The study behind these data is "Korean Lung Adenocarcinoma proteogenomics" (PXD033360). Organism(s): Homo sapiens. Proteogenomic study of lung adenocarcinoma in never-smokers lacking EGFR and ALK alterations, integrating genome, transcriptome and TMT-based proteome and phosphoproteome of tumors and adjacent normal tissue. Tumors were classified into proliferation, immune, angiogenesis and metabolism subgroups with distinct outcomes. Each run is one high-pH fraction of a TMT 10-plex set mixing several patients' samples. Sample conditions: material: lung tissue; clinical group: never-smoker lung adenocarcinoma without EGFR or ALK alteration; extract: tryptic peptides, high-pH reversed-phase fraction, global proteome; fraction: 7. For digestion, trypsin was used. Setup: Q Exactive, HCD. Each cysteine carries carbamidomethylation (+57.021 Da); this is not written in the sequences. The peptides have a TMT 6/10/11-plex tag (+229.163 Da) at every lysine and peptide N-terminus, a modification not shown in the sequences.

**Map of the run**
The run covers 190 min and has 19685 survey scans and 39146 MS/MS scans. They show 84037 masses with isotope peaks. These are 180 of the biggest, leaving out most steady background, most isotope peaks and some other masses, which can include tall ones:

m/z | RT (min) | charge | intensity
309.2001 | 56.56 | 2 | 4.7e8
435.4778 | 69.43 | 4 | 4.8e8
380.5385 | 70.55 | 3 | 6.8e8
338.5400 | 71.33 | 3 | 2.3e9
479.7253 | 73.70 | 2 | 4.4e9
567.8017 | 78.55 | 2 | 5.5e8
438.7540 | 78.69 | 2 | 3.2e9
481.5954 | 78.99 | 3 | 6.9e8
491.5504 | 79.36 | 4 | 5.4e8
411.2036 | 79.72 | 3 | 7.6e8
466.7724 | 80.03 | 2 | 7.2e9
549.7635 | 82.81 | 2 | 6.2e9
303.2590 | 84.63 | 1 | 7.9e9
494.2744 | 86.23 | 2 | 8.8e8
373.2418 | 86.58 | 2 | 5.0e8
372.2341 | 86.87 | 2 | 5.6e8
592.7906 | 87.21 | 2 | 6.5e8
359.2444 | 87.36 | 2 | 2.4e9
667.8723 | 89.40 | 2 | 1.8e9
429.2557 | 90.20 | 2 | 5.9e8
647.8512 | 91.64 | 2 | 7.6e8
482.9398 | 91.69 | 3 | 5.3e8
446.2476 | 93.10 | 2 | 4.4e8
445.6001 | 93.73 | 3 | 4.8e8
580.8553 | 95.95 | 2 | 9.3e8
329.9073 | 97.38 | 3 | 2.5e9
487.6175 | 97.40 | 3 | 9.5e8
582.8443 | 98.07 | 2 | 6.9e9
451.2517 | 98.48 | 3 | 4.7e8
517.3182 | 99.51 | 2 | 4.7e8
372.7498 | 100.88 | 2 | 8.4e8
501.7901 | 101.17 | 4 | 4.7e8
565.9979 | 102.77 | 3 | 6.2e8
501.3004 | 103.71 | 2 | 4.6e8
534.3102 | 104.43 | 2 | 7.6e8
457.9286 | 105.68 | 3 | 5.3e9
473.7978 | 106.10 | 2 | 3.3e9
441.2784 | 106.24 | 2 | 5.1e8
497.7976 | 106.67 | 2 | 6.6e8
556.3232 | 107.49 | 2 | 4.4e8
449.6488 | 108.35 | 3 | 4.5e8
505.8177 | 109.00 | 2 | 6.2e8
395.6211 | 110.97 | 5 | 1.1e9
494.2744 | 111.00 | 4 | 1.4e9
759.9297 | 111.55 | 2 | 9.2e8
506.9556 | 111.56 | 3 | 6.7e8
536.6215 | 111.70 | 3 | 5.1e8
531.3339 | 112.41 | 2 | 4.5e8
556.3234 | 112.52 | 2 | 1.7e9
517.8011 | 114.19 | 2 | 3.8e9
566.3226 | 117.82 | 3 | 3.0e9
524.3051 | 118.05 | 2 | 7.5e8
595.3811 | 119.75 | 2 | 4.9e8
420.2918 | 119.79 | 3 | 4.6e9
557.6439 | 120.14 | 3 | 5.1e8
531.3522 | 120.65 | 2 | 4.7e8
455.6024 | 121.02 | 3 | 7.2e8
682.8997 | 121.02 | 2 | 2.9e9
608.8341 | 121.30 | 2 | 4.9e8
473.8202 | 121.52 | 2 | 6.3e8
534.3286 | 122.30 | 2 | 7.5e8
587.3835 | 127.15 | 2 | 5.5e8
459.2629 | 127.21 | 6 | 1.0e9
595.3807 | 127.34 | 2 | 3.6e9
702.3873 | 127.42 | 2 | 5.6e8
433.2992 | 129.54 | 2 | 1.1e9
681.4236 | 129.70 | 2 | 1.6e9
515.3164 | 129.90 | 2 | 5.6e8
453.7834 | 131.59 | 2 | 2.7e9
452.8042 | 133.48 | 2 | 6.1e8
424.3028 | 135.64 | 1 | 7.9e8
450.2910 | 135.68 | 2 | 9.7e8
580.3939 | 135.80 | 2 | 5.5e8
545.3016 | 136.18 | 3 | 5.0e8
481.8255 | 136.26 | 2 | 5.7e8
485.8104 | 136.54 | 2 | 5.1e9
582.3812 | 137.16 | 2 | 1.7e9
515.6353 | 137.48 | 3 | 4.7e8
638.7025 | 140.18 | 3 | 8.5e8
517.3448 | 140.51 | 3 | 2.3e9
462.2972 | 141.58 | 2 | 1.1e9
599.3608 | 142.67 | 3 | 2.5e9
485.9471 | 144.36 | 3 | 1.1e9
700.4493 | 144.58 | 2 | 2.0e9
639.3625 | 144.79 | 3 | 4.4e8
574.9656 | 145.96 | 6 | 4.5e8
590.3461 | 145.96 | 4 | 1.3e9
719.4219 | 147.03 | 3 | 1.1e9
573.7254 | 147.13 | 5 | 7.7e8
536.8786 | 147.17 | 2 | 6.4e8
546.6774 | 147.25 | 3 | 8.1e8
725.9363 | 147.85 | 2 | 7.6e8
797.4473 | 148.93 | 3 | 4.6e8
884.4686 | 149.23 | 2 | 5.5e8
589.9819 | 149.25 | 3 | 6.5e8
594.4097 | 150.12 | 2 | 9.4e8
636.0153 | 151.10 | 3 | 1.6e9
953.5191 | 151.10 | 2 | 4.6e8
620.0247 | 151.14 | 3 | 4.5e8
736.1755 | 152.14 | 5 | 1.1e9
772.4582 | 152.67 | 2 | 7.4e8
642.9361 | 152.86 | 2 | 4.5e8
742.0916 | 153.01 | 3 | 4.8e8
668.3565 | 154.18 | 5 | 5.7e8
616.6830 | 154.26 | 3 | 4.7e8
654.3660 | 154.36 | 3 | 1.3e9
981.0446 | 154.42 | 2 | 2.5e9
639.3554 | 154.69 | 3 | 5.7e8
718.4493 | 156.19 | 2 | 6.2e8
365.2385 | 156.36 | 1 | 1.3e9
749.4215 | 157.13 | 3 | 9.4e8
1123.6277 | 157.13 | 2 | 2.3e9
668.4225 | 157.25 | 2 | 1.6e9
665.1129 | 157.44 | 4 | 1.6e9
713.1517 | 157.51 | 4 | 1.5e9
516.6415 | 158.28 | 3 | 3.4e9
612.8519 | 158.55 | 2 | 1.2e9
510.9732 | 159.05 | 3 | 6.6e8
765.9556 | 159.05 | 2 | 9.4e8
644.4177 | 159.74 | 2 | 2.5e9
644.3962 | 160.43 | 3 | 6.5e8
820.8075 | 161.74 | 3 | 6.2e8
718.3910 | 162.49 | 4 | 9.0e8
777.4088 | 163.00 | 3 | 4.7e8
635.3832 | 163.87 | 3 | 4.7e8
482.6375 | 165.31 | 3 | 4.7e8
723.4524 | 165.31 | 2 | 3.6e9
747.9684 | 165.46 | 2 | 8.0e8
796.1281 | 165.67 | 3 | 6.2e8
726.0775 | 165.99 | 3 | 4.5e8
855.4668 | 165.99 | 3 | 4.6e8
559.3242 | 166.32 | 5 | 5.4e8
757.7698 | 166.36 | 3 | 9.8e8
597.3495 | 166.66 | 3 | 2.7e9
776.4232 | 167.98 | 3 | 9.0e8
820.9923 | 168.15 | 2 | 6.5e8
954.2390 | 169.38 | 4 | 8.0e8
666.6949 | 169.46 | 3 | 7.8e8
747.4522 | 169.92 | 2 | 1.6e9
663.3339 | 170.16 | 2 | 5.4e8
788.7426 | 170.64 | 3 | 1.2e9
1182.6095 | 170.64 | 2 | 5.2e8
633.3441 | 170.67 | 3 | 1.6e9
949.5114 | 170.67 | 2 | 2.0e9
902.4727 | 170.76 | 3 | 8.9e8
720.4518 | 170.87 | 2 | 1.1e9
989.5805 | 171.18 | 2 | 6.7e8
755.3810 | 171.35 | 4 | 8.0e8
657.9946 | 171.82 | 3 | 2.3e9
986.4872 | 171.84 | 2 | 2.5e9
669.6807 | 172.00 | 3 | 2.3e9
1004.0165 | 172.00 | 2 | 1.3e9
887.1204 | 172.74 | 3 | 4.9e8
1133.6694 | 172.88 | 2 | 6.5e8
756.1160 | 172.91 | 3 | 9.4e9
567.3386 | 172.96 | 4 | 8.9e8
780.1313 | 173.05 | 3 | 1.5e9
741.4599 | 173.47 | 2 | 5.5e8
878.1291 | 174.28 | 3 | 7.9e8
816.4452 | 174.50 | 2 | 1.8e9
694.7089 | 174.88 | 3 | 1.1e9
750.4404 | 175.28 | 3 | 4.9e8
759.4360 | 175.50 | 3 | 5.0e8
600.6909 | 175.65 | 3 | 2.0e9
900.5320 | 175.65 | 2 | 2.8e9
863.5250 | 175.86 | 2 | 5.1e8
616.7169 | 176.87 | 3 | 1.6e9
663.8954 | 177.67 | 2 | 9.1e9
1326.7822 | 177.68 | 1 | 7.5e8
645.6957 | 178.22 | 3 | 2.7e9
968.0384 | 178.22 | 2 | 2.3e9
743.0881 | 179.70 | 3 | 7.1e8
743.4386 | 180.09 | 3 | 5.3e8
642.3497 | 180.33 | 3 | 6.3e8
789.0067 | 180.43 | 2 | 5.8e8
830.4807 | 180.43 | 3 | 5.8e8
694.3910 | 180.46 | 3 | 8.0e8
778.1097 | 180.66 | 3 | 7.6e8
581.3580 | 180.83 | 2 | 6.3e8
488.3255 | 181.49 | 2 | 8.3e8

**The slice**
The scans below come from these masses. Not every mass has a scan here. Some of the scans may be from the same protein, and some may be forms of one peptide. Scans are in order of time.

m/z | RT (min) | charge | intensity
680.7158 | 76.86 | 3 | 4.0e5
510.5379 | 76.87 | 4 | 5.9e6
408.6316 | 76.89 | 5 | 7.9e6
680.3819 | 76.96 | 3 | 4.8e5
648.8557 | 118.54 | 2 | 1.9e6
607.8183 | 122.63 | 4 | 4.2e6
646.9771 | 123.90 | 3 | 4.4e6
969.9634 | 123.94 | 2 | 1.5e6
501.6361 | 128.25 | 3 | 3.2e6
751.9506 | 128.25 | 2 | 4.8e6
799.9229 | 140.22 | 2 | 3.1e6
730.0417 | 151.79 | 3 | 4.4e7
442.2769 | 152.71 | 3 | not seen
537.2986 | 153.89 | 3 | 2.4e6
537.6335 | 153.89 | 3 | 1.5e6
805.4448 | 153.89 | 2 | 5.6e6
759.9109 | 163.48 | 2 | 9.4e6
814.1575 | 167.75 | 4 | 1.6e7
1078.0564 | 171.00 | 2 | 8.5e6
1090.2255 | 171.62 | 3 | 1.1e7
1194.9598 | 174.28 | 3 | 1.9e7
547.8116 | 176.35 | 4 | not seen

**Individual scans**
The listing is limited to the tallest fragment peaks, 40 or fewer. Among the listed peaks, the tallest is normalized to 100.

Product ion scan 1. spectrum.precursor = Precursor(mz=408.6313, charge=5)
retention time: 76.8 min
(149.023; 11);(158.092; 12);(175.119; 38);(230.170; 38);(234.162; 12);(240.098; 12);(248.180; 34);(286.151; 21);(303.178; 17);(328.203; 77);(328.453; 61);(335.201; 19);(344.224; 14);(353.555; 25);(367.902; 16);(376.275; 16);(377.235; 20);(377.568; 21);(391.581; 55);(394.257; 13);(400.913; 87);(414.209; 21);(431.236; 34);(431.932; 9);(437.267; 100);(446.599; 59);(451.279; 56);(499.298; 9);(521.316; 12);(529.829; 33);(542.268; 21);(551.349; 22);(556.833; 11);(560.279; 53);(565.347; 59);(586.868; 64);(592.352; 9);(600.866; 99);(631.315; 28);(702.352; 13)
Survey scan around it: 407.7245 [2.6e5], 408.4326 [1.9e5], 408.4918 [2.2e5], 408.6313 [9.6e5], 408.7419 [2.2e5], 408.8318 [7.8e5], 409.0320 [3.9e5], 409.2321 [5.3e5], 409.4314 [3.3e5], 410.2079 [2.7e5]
Plausible peptides:
#1 RKWEAAHAAEQQR	0.99
Assignments:
(149.023; 11) <unknown>;(158.092; 12) <y1-NH3>;(175.119; 38) <y1>;(230.170; 38) <tag ion>;(234.162; 12) <unknown>;(240.098; 12) <unknown>;(248.180; 34) <unknown>;(286.151; 21) <y2-NH3>;(303.178; 17) <y2>;(328.203; 77) <unknown>;(328.453; 61) <unknown>;(335.201; 19) <unknown>;(344.224; 14) <unknown>;(353.555; 25) <b4+++>;(367.902; 16) <unknown>;(376.275; 16) <unknown>;(377.235; 20) <b5+++>;(377.568; 21) <b5+++ iso1>;(391.581; 55) <unknown>;(394.257; 13) <unknown>;(400.913; 87) <b6+++>;(414.209; 21) <y3-NH3>;(431.236; 34) <y3>;(431.932; 9) <unknown>;(437.267; 100) <unknown>;(446.599; 59) <b7+++>;(451.279; 56) <unknown>;(499.298; 9) <unknown>;(521.316; 12) <b4-NH3++>;(529.829; 33) <b4++>;(542.268; 21) <y4-H2O>;(551.349; 22) <unknown>;(556.833; 11) <b5-NH3++>;(560.279; 53) <y4>;(565.347; 59) <b5++>;(586.868; 64) <unknown>;(592.352; 9) <b6-NH3++>;(600.866; 99) <b6++>;(631.315; 28) <y5>;(702.352; 13) <y6>

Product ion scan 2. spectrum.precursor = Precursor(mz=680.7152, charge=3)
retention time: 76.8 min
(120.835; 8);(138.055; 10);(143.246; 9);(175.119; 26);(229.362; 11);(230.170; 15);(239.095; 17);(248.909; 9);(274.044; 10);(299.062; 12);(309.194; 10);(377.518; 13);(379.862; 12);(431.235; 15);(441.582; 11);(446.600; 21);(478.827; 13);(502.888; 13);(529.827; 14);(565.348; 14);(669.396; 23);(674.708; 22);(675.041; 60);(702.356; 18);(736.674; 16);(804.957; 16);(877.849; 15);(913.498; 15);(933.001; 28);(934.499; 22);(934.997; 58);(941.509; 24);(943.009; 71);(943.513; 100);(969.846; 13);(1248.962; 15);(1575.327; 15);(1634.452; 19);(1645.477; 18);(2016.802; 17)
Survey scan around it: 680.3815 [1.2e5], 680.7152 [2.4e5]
Plausible peptides:
#1 RKWEAAHAAEQQR as its M+1 isotope	0.70
Assignments:
(120.835; 8) <unknown>;(138.055; 10) <unknown>;(143.246; 9) <unknown>;(175.119; 26) <y1>;(229.362; 11) <unknown>;(230.170; 15) <tag ion>;(239.095; 17) <unknown>;(248.909; 9) <unknown>;(274.044; 10) <unknown>;(299.062; 12) <unknown>;(309.194; 10) <unknown>;(377.518; 13) <unknown>;(379.862; 12) <unknown>;(431.235; 15) <y3>;(441.582; 11) <unknown>;(446.600; 21) <unknown>;(478.827; 13) <unknown>;(502.888; 13) <unknown>;(529.827; 14) <b4++>;(565.348; 14) <b5++>;(669.396; 23) <b7++>;(674.708; 22) <parent-NH3+++>;(675.041; 60) <parent-NH3+++ iso1>;(702.356; 18) <y6>;(736.674; 16) <unknown>;(804.957; 16) <b10++>;(877.849; 15) <unknown>;(913.498; 15) <unknown>;(933.001; 28) <b12++>;(934.499; 22) <unknown>;(934.997; 58) <unknown>;(941.509; 24) <unknown>;(943.009; 71) <unknown>;(943.513; 100) <unknown>;(969.846; 13) <unknown>;(1248.962; 15) <unknown>;(1575.327; 15) <unknown>;(1634.452; 19) <unknown>;(1645.477; 18) <unknown>;(2016.802; 17) <unknown>

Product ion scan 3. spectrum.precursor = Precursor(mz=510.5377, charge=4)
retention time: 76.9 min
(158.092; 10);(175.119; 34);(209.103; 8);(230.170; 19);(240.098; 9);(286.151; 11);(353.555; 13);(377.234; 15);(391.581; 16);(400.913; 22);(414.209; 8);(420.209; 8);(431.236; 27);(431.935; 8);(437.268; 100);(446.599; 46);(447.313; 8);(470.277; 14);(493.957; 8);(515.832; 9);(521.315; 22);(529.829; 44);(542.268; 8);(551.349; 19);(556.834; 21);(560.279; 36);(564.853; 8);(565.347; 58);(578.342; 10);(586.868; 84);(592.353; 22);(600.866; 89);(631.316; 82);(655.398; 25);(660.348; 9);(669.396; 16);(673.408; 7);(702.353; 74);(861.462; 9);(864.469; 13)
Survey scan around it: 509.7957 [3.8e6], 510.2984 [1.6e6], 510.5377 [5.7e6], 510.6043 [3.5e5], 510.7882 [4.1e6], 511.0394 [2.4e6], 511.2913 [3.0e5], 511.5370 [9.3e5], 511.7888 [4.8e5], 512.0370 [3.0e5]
Same neutral mass as scan 1, at another charge and at about the same time. Recurring here: that scan's b6++, b6+++, b7+++, y1, y3, y4, y5 and y6.
Plausible peptides:
#1 RKWEAAHAAEQQR	0.99
Assignments:
(158.092; 10) <y1-NH3>;(175.119; 34) <y1>;(209.103; 8) <AH internal>;(230.170; 19) <tag ion>;(240.098; 9) <unknown>;(286.151; 11) <y2-NH3>;(353.555; 13) <b4+++>;(377.234; 15) <b5+++>;(391.581; 16) <unknown>;(400.913; 22) <b6+++>;(414.209; 8) <y3-NH3>;(420.209; 8) <y7++>;(431.236; 27) <y3>;(431.935; 8) <unknown>;(437.268; 100) <unknown>;(446.599; 46) <b7+++>;(447.313; 8) <unknown>;(470.277; 14) <b8+++>;(493.957; 8) <b9+++>;(515.832; 9) <unknown>;(521.315; 22) <b4-NH3++>;(529.829; 44) <b4++>;(542.268; 8) <y4-H2O>;(551.349; 19) <unknown>;(556.834; 21) <b5-NH3++>;(560.279; 36) <y4>;(564.853; 8) <unknown>;(565.347; 58) <b5++>;(578.342; 10) <unknown>;(586.868; 84) <unknown>;(592.353; 22) <b6-NH3++>;(600.866; 89) <b6++>;(631.316; 82) <y5>;(655.398; 25) <unknown>;(660.348; 9) <unknown>;(669.396; 16) <b7++>;(673.408; 7) <unknown>;(702.353; 74) <y6>;(861.462; 9) <unknown>;(864.469; 13) <unknown>

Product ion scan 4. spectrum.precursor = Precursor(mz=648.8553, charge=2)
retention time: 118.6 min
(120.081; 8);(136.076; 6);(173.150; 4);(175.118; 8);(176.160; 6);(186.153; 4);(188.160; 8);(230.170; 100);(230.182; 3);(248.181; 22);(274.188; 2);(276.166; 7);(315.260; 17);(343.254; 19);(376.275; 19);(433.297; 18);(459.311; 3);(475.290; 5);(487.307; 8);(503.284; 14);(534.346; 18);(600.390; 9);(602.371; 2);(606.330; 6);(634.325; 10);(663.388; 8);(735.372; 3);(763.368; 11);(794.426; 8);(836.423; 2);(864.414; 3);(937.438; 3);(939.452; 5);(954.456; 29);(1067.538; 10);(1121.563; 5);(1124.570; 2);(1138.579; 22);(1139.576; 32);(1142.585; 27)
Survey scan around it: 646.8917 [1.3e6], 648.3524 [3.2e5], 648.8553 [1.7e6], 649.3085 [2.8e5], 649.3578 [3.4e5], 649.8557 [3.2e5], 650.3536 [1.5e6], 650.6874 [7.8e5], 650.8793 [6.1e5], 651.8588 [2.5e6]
Plausible peptides:
#1 ICMETGK	0.99
Assignments:
(120.081; 8) <unknown>;(136.076; 6) <unknown>;(173.150; 4) <unknown>;(175.118; 8) <unknown>;(176.160; 6) <unknown>;(186.153; 4) <unknown>;(188.160; 8) <unknown>;(230.170; 100) <tag ion>;(230.182; 3) <unknown>;(248.181; 22) <unknown>;(274.188; 2) <unknown>;(276.166; 7) <unknown>;(315.260; 17) <a1>;(343.254; 19) <b1>;(376.275; 19) <y1>;(433.297; 18) <y2>;(459.311; 3) <unknown>;(475.290; 5) <a2>;(487.307; 8) <unknown>;(503.284; 14) <b2>;(534.346; 18) <y3>;(600.390; 9) <unknown>;(602.371; 2) <unknown>;(606.330; 6) <a3>;(634.325; 10) <b3>;(663.388; 8) <y4>;(735.372; 3) <a4>;(763.368; 11) <b4>;(794.426; 8) <y5>;(836.423; 2) <a5>;(864.414; 3) <b5>;(937.438; 3) <y6-NH3>;(939.452; 5) <unknown>;(954.456; 29) <y6>;(1067.538; 10) <unknown>;(1121.563; 5) <unknown>;(1124.570; 2) <unknown>;(1138.579; 22) <unknown>;(1139.576; 32) <unknown>;(1142.585; 27) <unknown>

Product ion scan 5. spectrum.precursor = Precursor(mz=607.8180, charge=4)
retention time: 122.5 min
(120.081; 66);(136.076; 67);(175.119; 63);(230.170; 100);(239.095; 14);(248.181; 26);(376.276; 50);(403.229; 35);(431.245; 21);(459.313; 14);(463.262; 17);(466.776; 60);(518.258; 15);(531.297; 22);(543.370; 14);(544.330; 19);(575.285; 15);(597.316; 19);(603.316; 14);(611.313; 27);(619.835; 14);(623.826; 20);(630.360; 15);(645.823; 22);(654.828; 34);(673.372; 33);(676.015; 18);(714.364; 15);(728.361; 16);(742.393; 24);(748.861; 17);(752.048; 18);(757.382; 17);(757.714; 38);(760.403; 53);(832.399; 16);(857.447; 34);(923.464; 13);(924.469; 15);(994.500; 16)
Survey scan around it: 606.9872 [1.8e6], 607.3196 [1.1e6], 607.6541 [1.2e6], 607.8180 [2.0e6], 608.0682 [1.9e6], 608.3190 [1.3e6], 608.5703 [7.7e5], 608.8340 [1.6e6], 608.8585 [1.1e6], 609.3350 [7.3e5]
Plausible peptides:
#1 KTEDECSFVSLRDVER	0.99
Assignments:
(120.081; 66) <immonium F>;(136.076; 67) <unknown>;(175.119; 63) <y1>;(230.170; 100) <tag ion>;(239.095; 14) <unknown>;(248.181; 26) <unknown>;(376.276; 50) <unknown>;(403.229; 35) <y3>;(431.245; 21) <unknown>;(459.313; 14) <unknown>;(463.262; 17) <unknown>;(466.776; 60) <b4++>;(518.258; 15) <y4>;(531.297; 22) <b5++>;(543.370; 14) <unknown>;(544.330; 19) <unknown>;(575.285; 15) <unknown>;(597.316; 19) <unknown>;(603.316; 14) <parent-H2O++++>;(611.313; 27) <b6++>;(619.835; 14) <unknown>;(623.826; 20) <unknown>;(630.360; 15) <unknown>;(645.823; 22) <b7-H2O++>;(654.828; 34) <b7++>;(673.372; 33) <unknown>;(676.015; 18) <b13+++>;(714.364; 15) <unknown>;(728.361; 16) <b8++>;(742.393; 24) <unknown>;(748.861; 17) <y12++>;(752.048; 18) <b15+++>;(757.382; 17) <unknown>;(757.714; 38) <unknown>;(760.403; 53) <unknown>;(832.399; 16) <unknown>;(857.447; 34) <y7-NH3>;(923.464; 13) <unknown>;(924.469; 15) <unknown>;(994.500; 16) <unknown>

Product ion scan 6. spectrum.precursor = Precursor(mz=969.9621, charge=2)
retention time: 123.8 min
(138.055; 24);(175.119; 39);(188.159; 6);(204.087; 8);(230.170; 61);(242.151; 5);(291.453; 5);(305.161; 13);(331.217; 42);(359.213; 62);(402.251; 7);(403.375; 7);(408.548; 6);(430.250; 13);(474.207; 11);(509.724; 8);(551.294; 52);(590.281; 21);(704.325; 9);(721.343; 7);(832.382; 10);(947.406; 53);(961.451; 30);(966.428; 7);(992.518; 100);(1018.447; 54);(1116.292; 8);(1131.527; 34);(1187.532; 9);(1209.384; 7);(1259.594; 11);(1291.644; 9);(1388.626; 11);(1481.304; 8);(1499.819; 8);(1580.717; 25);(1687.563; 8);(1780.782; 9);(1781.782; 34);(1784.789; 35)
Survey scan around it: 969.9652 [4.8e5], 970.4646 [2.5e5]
Plausible peptides:
#1 EACNQDALQEAGTFR	0.99
Assignments:
(138.055; 24) <unknown>;(175.119; 39) <y1>;(188.159; 6) <unknown>;(204.087; 8) <unknown>;(230.170; 61) <tag ion>;(242.151; 5) <LQ internal>;(291.453; 5) <unknown>;(305.161; 13) <y2-NH3>;(331.217; 42) <a1>;(359.213; 62) <b1>;(402.251; 7) <a2>;(403.375; 7) <unknown>;(408.548; 6) <unknown>;(430.250; 13) <b2>;(474.207; 11) <unknown>;(509.724; 8) <unknown>;(551.294; 52) <y5>;(590.281; 21) <b3>;(704.325; 9) <b4>;(721.343; 7) <unknown>;(832.382; 10) <b5>;(947.406; 53) <b6>;(961.451; 30) <parent-NH3++>;(966.428; 7) <unknown>;(992.518; 100) <y9>;(1018.447; 54) <b7>;(1116.292; 8) <unknown>;(1131.527; 34) <b8>;(1187.532; 9) <unknown>;(1209.384; 7) <unknown>;(1259.594; 11) <b9>;(1291.644; 9) <unknown>;(1388.626; 11) <b10>;(1481.304; 8) <unknown>;(1499.819; 8) <unknown>;(1580.717; 25) <y14>;(1687.563; 8) <unknown>;(1780.782; 9) <unknown>;(1781.782; 34) <unknown>;(1784.789; 35) <unknown>

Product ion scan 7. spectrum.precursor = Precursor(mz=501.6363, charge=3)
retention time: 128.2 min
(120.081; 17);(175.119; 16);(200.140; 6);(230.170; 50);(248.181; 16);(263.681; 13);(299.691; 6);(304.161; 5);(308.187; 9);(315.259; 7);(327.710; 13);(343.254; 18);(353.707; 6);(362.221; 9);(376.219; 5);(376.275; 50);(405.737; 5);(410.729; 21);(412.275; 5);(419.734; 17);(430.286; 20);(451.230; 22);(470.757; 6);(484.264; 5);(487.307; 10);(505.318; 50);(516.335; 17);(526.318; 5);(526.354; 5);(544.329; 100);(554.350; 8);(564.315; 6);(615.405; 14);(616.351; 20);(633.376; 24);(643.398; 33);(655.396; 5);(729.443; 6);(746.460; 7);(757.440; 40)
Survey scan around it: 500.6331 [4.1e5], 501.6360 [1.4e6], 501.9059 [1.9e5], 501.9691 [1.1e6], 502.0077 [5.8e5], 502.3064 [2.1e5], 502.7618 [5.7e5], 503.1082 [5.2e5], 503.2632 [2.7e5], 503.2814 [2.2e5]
Plausible peptides:
#1 LSNVNLQEK	0.99
Assignments:
(120.081; 17) <unknown>;(175.119; 16) <unknown>;(200.140; 6) <unknown>;(230.170; 50) <tag ion>;(248.181; 16) <unknown>;(263.681; 13) <unknown>;(299.691; 6) <unknown>;(304.161; 5) <unknown>;(308.187; 9) <y3-H2O++>;(315.259; 7) <a1>;(327.710; 13) <unknown>;(343.254; 18) <b1>;(353.707; 6) <unknown>;(362.221; 9) <unknown>;(376.219; 5) <unknown>;(376.275; 50) <y1>;(405.737; 5) <unknown>;(410.729; 21) <unknown>;(412.275; 5) <b2-H2O>;(419.734; 17) <unknown>;(430.286; 20) <b2>;(451.230; 22) <unknown>;(470.757; 6) <unknown>;(484.264; 5) <unknown>;(487.307; 10) <y2-H2O>;(505.318; 50) <y2>;(516.335; 17) <a3>;(526.318; 5) <b3-H2O>;(526.354; 5) <unknown>;(544.329; 100) <b3>;(554.350; 8) <unknown>;(564.315; 6) <unknown>;(615.405; 14) <a4>;(616.351; 20) <y3-NH3>;(633.376; 24) <y3>;(643.398; 33) <b4>;(655.396; 5) <unknown>;(729.443; 6) <a5>;(746.460; 7) <y4>;(757.440; 40) <b5>

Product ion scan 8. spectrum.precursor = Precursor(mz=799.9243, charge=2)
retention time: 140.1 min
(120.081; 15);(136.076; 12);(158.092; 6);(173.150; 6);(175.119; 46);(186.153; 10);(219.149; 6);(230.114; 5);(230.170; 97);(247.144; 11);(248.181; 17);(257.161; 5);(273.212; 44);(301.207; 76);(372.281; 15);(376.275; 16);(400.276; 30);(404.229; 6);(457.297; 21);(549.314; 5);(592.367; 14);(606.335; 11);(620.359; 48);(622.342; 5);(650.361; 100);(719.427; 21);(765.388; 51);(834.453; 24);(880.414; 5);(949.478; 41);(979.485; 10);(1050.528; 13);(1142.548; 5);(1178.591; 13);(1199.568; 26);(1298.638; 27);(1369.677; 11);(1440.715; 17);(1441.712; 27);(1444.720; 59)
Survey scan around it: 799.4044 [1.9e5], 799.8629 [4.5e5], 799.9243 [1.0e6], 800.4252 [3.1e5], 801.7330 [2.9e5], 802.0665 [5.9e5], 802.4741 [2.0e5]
Plausible peptides:
#1 AVGYVDDTQFVR	0.99
Assignments:
(120.081; 15) <immonium F>;(136.076; 12) <immonium Y>;(158.092; 6) <y1-NH3>;(173.150; 6) <unknown>;(175.119; 46) <y1>;(186.153; 10) <unknown>;(219.149; 6) <FV-CO internal>;(230.114; 5) <TQ internal>;(230.170; 97) <tag ion>;(247.144; 11) <FV internal>;(248.181; 17) <unknown>;(257.161; 5) <y2-NH3>;(273.212; 44) <a1>;(301.207; 76) <b1>;(372.281; 15) <a2>;(376.275; 16) <unknown>;(400.276; 30) <b2>;(404.229; 6) <y3-NH3>;(457.297; 21) <b3>;(549.314; 5) <y4>;(592.367; 14) <a4>;(606.335; 11) <unknown>;(620.359; 48) <b4>;(622.342; 5) <unknown>;(650.361; 100) <y5>;(719.427; 21) <b5>;(765.388; 51) <y6>;(834.453; 24) <b6>;(880.414; 5) <y7>;(949.478; 41) <b7>;(979.485; 10) <y8>;(1050.528; 13) <b8>;(1142.548; 5) <y9>;(1178.591; 13) <b9>;(1199.568; 26) <y10>;(1298.638; 27) <y11>;(1369.677; 11) <unknown>;(1440.715; 17) <unknown>;(1441.712; 27) <unknown>;(1444.720; 59) <unknown>

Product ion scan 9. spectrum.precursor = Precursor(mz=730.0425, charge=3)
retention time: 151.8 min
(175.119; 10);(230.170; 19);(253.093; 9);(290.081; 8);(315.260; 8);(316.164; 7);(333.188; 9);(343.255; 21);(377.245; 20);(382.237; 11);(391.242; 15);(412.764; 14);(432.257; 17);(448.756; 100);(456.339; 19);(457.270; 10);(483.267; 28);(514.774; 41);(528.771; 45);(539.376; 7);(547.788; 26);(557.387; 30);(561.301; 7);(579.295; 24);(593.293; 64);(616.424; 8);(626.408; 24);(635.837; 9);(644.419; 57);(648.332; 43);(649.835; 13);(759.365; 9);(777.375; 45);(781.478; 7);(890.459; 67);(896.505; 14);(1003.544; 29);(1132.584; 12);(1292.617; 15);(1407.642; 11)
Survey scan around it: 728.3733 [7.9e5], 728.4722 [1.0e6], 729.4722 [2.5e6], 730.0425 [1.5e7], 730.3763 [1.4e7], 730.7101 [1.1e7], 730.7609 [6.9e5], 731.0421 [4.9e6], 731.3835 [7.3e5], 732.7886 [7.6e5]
Plausible peptides:
#1 LLTSHDCEILESEVTGR	0.99
Assignments:
(175.119; 10) <y1>;(230.170; 19) <tag ion>;(253.093; 9) <HD internal>;(290.081; 8) <CE internal>;(315.260; 8) <a1>;(316.164; 7) <y3-NH3>;(333.188; 9) <y3>;(343.255; 21) <b1>;(377.245; 20) <unknown>;(382.237; 11) <b5-H2O++>;(391.242; 15) <b5++>;(412.764; 14) <unknown>;(432.257; 17) <y4>;(448.756; 100) <b6++>;(456.339; 19) <b2>;(457.270; 10) <unknown>;(483.267; 28) <unknown>;(514.774; 41) <unknown>;(528.771; 45) <b7++>;(539.376; 7) <b3-H2O>;(547.788; 26) <unknown>;(557.387; 30) <b3>;(561.301; 7) <y5>;(579.295; 24) <unknown>;(593.293; 64) <b8++>;(616.424; 8) <a4>;(626.408; 24) <b4-H2O>;(635.837; 9) <unknown>;(644.419; 57) <b4>;(648.332; 43) <y6>;(649.835; 13) <b9++>;(759.365; 9) <y7-H2O>;(777.375; 45) <y7>;(781.478; 7) <b5>;(890.459; 67) <y8>;(896.505; 14) <b6>;(1003.544; 29) <y9>;(1132.584; 12) <y10>;(1292.617; 15) <y11>;(1407.642; 11) <y12>

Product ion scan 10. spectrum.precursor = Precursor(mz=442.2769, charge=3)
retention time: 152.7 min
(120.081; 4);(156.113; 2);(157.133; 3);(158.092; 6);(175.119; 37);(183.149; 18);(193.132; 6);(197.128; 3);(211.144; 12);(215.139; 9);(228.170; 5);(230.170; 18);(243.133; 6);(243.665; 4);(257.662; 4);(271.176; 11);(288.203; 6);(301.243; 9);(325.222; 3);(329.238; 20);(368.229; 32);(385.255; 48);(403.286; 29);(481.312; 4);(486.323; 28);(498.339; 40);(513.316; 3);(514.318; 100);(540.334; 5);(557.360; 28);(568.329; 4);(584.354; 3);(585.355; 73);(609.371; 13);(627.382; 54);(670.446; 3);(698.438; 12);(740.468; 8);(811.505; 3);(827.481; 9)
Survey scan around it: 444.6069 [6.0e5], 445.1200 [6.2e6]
Plausible peptides:
#1 VGQALELPLR	0.99
Assignments:
(120.081; 4) <unknown>;(156.113; 2) <unknown>;(157.133; 3) <unknown>;(158.092; 6) <y1-NH3>;(175.119; 37) <y1>;(183.149; 18) <LP-CO internal>;(193.132; 6) <y3++>;(197.128; 3) <unknown>;(211.144; 12) <LP internal>;(215.139; 9) <LE-CO internal>;(228.170; 5) <unknown>;(230.170; 18) <tag ion>;(243.133; 6) <LE internal>;(243.665; 4) <unknown>;(257.662; 4) <unknown>;(271.176; 11) <y2-NH3>;(288.203; 6) <y2>;(301.243; 9) <a1>;(325.222; 3) <unknown>;(329.238; 20) <b1>;(368.229; 32) <y3-NH3>;(385.255; 48) <y3>;(403.286; 29) <unknown>;(481.312; 4) <y4-NH3>;(486.323; 28) <a3>;(498.339; 40) <y4>;(513.316; 3) <unknown>;(514.318; 100) <b3>;(540.334; 5) <unknown>;(557.360; 28) <a4>;(568.329; 4) <b4-NH3>;(584.354; 3) <unknown>;(585.355; 73) <b4>;(609.371; 13) <y5-H2O>;(627.382; 54) <y5>;(670.446; 3) <a5>;(698.438; 12) <b5>;(740.468; 8) <y6>;(811.505; 3) <y7>;(827.481; 9) <b6>

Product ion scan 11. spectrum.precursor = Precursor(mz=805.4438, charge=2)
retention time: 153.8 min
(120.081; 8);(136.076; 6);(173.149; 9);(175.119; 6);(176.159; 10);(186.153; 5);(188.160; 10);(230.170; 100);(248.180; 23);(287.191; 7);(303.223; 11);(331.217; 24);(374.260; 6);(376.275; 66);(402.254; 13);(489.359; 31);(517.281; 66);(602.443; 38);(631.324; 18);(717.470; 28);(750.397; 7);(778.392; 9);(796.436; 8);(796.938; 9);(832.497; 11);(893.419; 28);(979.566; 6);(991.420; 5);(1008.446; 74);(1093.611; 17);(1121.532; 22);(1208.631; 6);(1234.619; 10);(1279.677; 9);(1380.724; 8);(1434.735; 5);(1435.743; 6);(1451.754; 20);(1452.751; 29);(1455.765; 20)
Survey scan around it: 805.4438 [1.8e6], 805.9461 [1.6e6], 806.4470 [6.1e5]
Plausible peptides:
#1 TADNFN[Deamidated]DILK	0.99
Assignments:
(120.081; 8) <immonium F>;(136.076; 6) <unknown>;(173.149; 9) <unknown>;(175.119; 6) <unknown>;(176.159; 10) <unknown>;(186.153; 5) <unknown>;(188.160; 10) <unknown>;(230.170; 100) <tag ion>;(248.180; 23) <unknown>;(287.191; 7) <unknown>;(303.223; 11) <a1>;(331.217; 24) <b1>;(374.260; 6) <a2>;(376.275; 66) <y1>;(402.254; 13) <b2>;(489.359; 31) <y2>;(517.281; 66) <b3>;(602.443; 38) <y3>;(631.324; 18) <b4>;(717.470; 28) <y4>;(750.397; 7) <a5>;(778.392; 9) <b5>;(796.436; 8) <parent-H2O++>;(796.938; 9) <parent-NH3++>;(832.497; 11) <y5>;(893.419; 28) <b6>;(979.566; 6) <y6>;(991.420; 5) <b7-NH3>;(1008.446; 74) <b7>;(1093.611; 17) <y7>;(1121.532; 22) <b8>;(1208.631; 6) <y8>;(1234.619; 10) <b9>;(1279.677; 9) <y9>;(1380.724; 8) <unknown>;(1434.735; 5) <unknown>;(1435.743; 6) <unknown>;(1451.754; 20) <unknown>;(1452.751; 29) <unknown>;(1455.765; 20) <unknown>

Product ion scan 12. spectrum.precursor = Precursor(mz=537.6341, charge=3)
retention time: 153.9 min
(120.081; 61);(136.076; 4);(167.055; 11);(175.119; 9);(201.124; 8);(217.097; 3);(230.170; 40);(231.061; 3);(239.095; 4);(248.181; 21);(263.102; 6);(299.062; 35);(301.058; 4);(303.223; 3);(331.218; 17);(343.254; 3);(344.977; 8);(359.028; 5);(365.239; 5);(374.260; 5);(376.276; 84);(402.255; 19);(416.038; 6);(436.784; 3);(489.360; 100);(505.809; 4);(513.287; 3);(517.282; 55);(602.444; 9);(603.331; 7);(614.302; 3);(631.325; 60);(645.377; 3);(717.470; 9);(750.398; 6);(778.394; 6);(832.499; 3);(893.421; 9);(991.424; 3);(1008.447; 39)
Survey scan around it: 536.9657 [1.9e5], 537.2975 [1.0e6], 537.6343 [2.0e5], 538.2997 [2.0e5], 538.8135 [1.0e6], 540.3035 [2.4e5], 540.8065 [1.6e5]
Plausible peptides:
#1 TADNFN[Deamidated]DILK as its M+1 isotope	0.90
Assignments:
(120.081; 61) <immonium F>;(136.076; 4) <unknown>;(167.055; 11) <unknown>;(175.119; 9) <unknown>;(201.124; 8) <unknown>;(217.097; 3) <unknown>;(230.170; 40) <tag ion>;(231.061; 3) <N[Deamidated]D internal>;(239.095; 4) <unknown>;(248.181; 21) <unknown>;(263.102; 6) <FN[Deamidated] internal>;(299.062; 35) <unknown>;(301.058; 4) <unknown>;(303.223; 3) <a1>;(331.218; 17) <b1>;(343.254; 3) <unknown>;(344.977; 8) <unknown>;(359.028; 5) <unknown>;(365.239; 5) <unknown>;(374.260; 5) <a2>;(376.276; 84) <y1>;(402.255; 19) <b2>;(416.038; 6) <unknown>;(436.784; 3) <unknown>;(489.360; 100) <y2>;(505.809; 4) <unknown>;(513.287; 3) <unknown>;(517.282; 55) <b3>;(602.444; 9) <y3>;(603.331; 7) <a4>;(614.302; 3) <b4-NH3>;(631.325; 60) <b4>;(645.377; 3) <unknown>;(717.470; 9) <y4>;(750.398; 6) <a5>;(778.394; 6) <b5>;(832.499; 3) <y5>;(893.421; 9) <b6>;(991.424; 3) <b7-NH3>;(1008.447; 39) <b7>

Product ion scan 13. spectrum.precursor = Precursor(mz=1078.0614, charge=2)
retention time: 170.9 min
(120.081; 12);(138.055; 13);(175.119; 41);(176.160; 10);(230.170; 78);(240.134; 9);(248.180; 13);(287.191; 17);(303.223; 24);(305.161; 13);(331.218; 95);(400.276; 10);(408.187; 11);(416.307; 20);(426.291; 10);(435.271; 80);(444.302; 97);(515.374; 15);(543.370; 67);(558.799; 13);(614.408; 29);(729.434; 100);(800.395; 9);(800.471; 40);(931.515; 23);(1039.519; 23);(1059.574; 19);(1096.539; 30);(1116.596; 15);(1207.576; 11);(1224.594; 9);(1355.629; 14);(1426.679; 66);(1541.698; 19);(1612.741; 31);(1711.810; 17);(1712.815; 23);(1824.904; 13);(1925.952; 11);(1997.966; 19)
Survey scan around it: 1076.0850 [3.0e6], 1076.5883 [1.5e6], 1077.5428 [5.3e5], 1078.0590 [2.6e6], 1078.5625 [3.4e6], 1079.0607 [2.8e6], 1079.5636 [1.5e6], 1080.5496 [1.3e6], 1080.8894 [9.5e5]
Plausible peptides:
#1 TIVADAMQGPAAYSDLFR	0.99
Assignments:
(120.081; 12) <immonium F>;(138.055; 13) <unknown>;(175.119; 41) <y1>;(176.160; 10) <unknown>;(230.170; 78) <tag ion>;(240.134; 9) <PAA internal>;(248.180; 13) <unknown>;(287.191; 17) <unknown>;(303.223; 24) <a1>;(305.161; 13) <y2-NH3>;(331.218; 95) <b1>;(400.276; 10) <unknown>;(408.187; 11) <unknown>;(416.307; 20) <a2>;(426.291; 10) <b2-H2O>;(435.271; 80) <y3>;(444.302; 97) <b2>;(515.374; 15) <a3>;(543.370; 67) <b3>;(558.799; 13) <unknown>;(614.408; 29) <b4>;(729.434; 100) <b5>;(800.395; 9) <y6>;(800.471; 40) <b6>;(931.515; 23) <b7>;(1039.519; 23) <y9>;(1059.574; 19) <b8>;(1096.539; 30) <y10>;(1116.596; 15) <b9>;(1207.576; 11) <y11-NH3>;(1224.594; 9) <y11>;(1355.629; 14) <y12>;(1426.679; 66) <y13>;(1541.698; 19) <y14>;(1612.741; 31) <y15>;(1711.810; 17) <y16>;(1712.815; 23) <y16 iso1>;(1824.904; 13) <y17>;(1925.952; 11) <unknown>;(1997.966; 19) <unknown>

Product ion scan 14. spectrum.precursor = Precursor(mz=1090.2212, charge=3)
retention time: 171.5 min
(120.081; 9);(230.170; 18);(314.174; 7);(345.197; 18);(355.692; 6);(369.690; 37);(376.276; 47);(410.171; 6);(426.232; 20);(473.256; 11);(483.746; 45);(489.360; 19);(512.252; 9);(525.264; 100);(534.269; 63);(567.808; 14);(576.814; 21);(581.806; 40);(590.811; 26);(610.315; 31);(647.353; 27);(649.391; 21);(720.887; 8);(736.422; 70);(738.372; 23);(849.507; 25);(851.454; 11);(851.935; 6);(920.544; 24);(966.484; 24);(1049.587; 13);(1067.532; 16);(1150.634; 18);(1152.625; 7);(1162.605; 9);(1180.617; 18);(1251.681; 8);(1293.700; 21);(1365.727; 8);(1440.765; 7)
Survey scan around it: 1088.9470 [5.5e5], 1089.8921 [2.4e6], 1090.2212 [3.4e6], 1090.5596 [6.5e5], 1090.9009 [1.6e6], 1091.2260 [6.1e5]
Plausible peptides:
#1 DQHQLDTILFFDEANTTEAISCIK as its M+1 isotope	0.80
#2 DQHQLDTILFFDEAN[Deamidated]TTEAISCIK	0.20
Assignments for the leading candidate:
(120.081; 9) <immonium F>;(230.170; 18) <tag ion>;(314.174; 7) <unknown>;(345.197; 18) <b1>;(355.692; 6) <unknown>;(369.690; 37) <b4++>;(376.276; 47) <y1>;(410.171; 6) <FFD internal>;(426.232; 20) <b5++>;(473.256; 11) <b2>;(483.746; 45) <b6++>;(489.360; 19) <y2>;(512.252; 9) <unknown>;(525.264; 100) <b7-H2O++>;(534.269; 63) <b7++>;(567.808; 14) <unknown>;(576.814; 21) <unknown>;(581.806; 40) <b8-H2O++>;(590.811; 26) <b8++>;(610.315; 31) <b3>;(647.353; 27) <b9++>;(649.391; 21) <y3>;(720.887; 8) <b10++>;(736.422; 70) <y4>;(738.372; 23) <b4>;(849.507; 25) <y5>;(851.454; 11) <b5>;(851.935; 6) <b12++>;(920.544; 24) <y6>;(966.484; 24) <b6>;(1049.587; 13) <y7>;(1067.532; 16) <b7>;(1150.634; 18) <y8>;(1152.625; 7) <a8>;(1162.605; 9) <b8-H2O>;(1180.617; 18) <b8>;(1251.681; 8) <y9>;(1293.700; 21) <b9>;(1365.727; 8) <y10>;(1440.765; 7) <b10>

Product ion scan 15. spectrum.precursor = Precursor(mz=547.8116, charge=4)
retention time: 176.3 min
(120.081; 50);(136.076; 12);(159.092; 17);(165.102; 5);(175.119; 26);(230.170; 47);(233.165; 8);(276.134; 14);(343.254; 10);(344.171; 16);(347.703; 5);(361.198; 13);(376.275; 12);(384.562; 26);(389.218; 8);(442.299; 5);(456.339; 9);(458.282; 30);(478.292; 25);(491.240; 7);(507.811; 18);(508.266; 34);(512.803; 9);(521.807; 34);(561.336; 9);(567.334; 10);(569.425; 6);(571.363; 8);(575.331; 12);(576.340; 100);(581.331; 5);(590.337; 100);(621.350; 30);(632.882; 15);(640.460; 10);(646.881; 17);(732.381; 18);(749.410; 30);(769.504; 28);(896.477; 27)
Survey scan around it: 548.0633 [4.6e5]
Plausible peptides:
#1 IDLLRDSHIFQLFWR	0.99
Assignments:
(120.081; 50) <immonium F>;(136.076; 12) <unknown>;(159.092; 17) <immonium W>;(165.102; 5) <unknown>;(175.119; 26) <y1>;(230.170; 47) <tag ion>;(233.165; 8) <unknown>;(276.134; 14) <FQ internal>;(343.254; 10) <b1>;(344.171; 16) <y2-NH3>;(347.703; 5) <unknown>;(361.198; 13) <y2>;(376.275; 12) <unknown>;(384.562; 26) <unknown>;(389.218; 8) <IFQ internal>;(442.299; 5) <unknown>;(456.339; 9) <unknown>;(458.282; 30) <b2>;(478.292; 25) <b6++>;(491.240; 7) <y3-NH3>;(507.811; 18) <unknown>;(508.266; 34) <y3>;(512.803; 9) <b7-H2O++>;(521.807; 34) <b7++>;(561.336; 9) <unknown>;(567.334; 10) <unknown>;(569.425; 6) <unknown>;(571.363; 8) <b3>;(575.331; 12) <unknown>;(576.340; 100) <unknown>;(581.331; 5) <b8-H2O++>;(590.337; 100) <b8++>;(621.350; 30) <y4>;(632.882; 15) <unknown>;(640.460; 10) <unknown>;(646.881; 17) <b9++>;(732.381; 18) <y5-NH3>;(749.410; 30) <y5>;(769.504; 28) <unknown>;(896.477; 27) <y6>

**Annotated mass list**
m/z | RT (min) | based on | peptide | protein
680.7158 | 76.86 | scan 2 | RKWEAAHAAEQQR as its M+1 isotope (uncertain) | HLA-A, if the peptide is right
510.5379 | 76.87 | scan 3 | RKWEAAHAAEQQR | HLA-A
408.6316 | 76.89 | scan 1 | RKWEAAHAAEQQR | HLA-A
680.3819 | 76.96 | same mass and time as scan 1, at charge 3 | RKWEAAHAAEQQR | HLA-A
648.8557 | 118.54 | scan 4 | ICMETGK | RNF213
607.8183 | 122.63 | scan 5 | KTEDECSFVSLRDVER | RNF213
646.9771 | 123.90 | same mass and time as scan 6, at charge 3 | EACNQDALQEAGTFR | RNF213
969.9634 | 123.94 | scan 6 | EACNQDALQEAGTFR | RNF213
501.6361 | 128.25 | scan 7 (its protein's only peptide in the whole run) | LSNVNLQEK | NOC2L (rests on one peptide)
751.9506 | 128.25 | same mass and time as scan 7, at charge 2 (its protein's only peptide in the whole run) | LSNVNLQEK | NOC2L (rests on one peptide)
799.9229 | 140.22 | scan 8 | AVGYVDDTQFVR | HLA-A (or a close relative)
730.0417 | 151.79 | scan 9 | LLTSHDCEILESEVTGR | RNF213
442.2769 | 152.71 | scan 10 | VGQALELPLR | NUP210
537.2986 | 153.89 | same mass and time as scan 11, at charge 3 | TADNFN[Deamidated]DILK | RNF213
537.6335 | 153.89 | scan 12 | TADNFN[Deamidated]DILK as its M+1 isotope | RNF213
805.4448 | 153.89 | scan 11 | TADNFN[Deamidated]DILK | RNF213
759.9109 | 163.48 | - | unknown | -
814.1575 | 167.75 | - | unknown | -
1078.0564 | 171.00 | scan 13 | TIVADAMQGPAAYSDLFR | RNF213
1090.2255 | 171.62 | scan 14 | DQHQLDTILFFDEANTTEAISCIK as its M+1 isotope (uncertain) | RNF213
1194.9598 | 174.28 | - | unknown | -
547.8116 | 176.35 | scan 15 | IDLLRDSHIFQLFWR | RNF213

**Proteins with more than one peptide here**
- Scans 1, 3 and 8: 2 peptides of Isoform 2 of HLA class I histocompatibility antigen, A alpha chain (HLA-A, P04439-2). These scans cover residues 48-59 and 169-181 of its 371 residues. 1 of the peptides could also come from a close relative. Scan 2 may belong here too.
- Scans 4, 5, 6, 9, 11, 12, 13, 14 and 15: 8 peptides of E3 ubiquitin-protein ligase RNF213 (RNF213, Q63HN8). These scans cover residues 1040-1049, 1224-1238, 2476-2499, 2628-2643, 2780-2797, 3092-3098, 3324-3340 and 3607-3621 of its 5207 residues.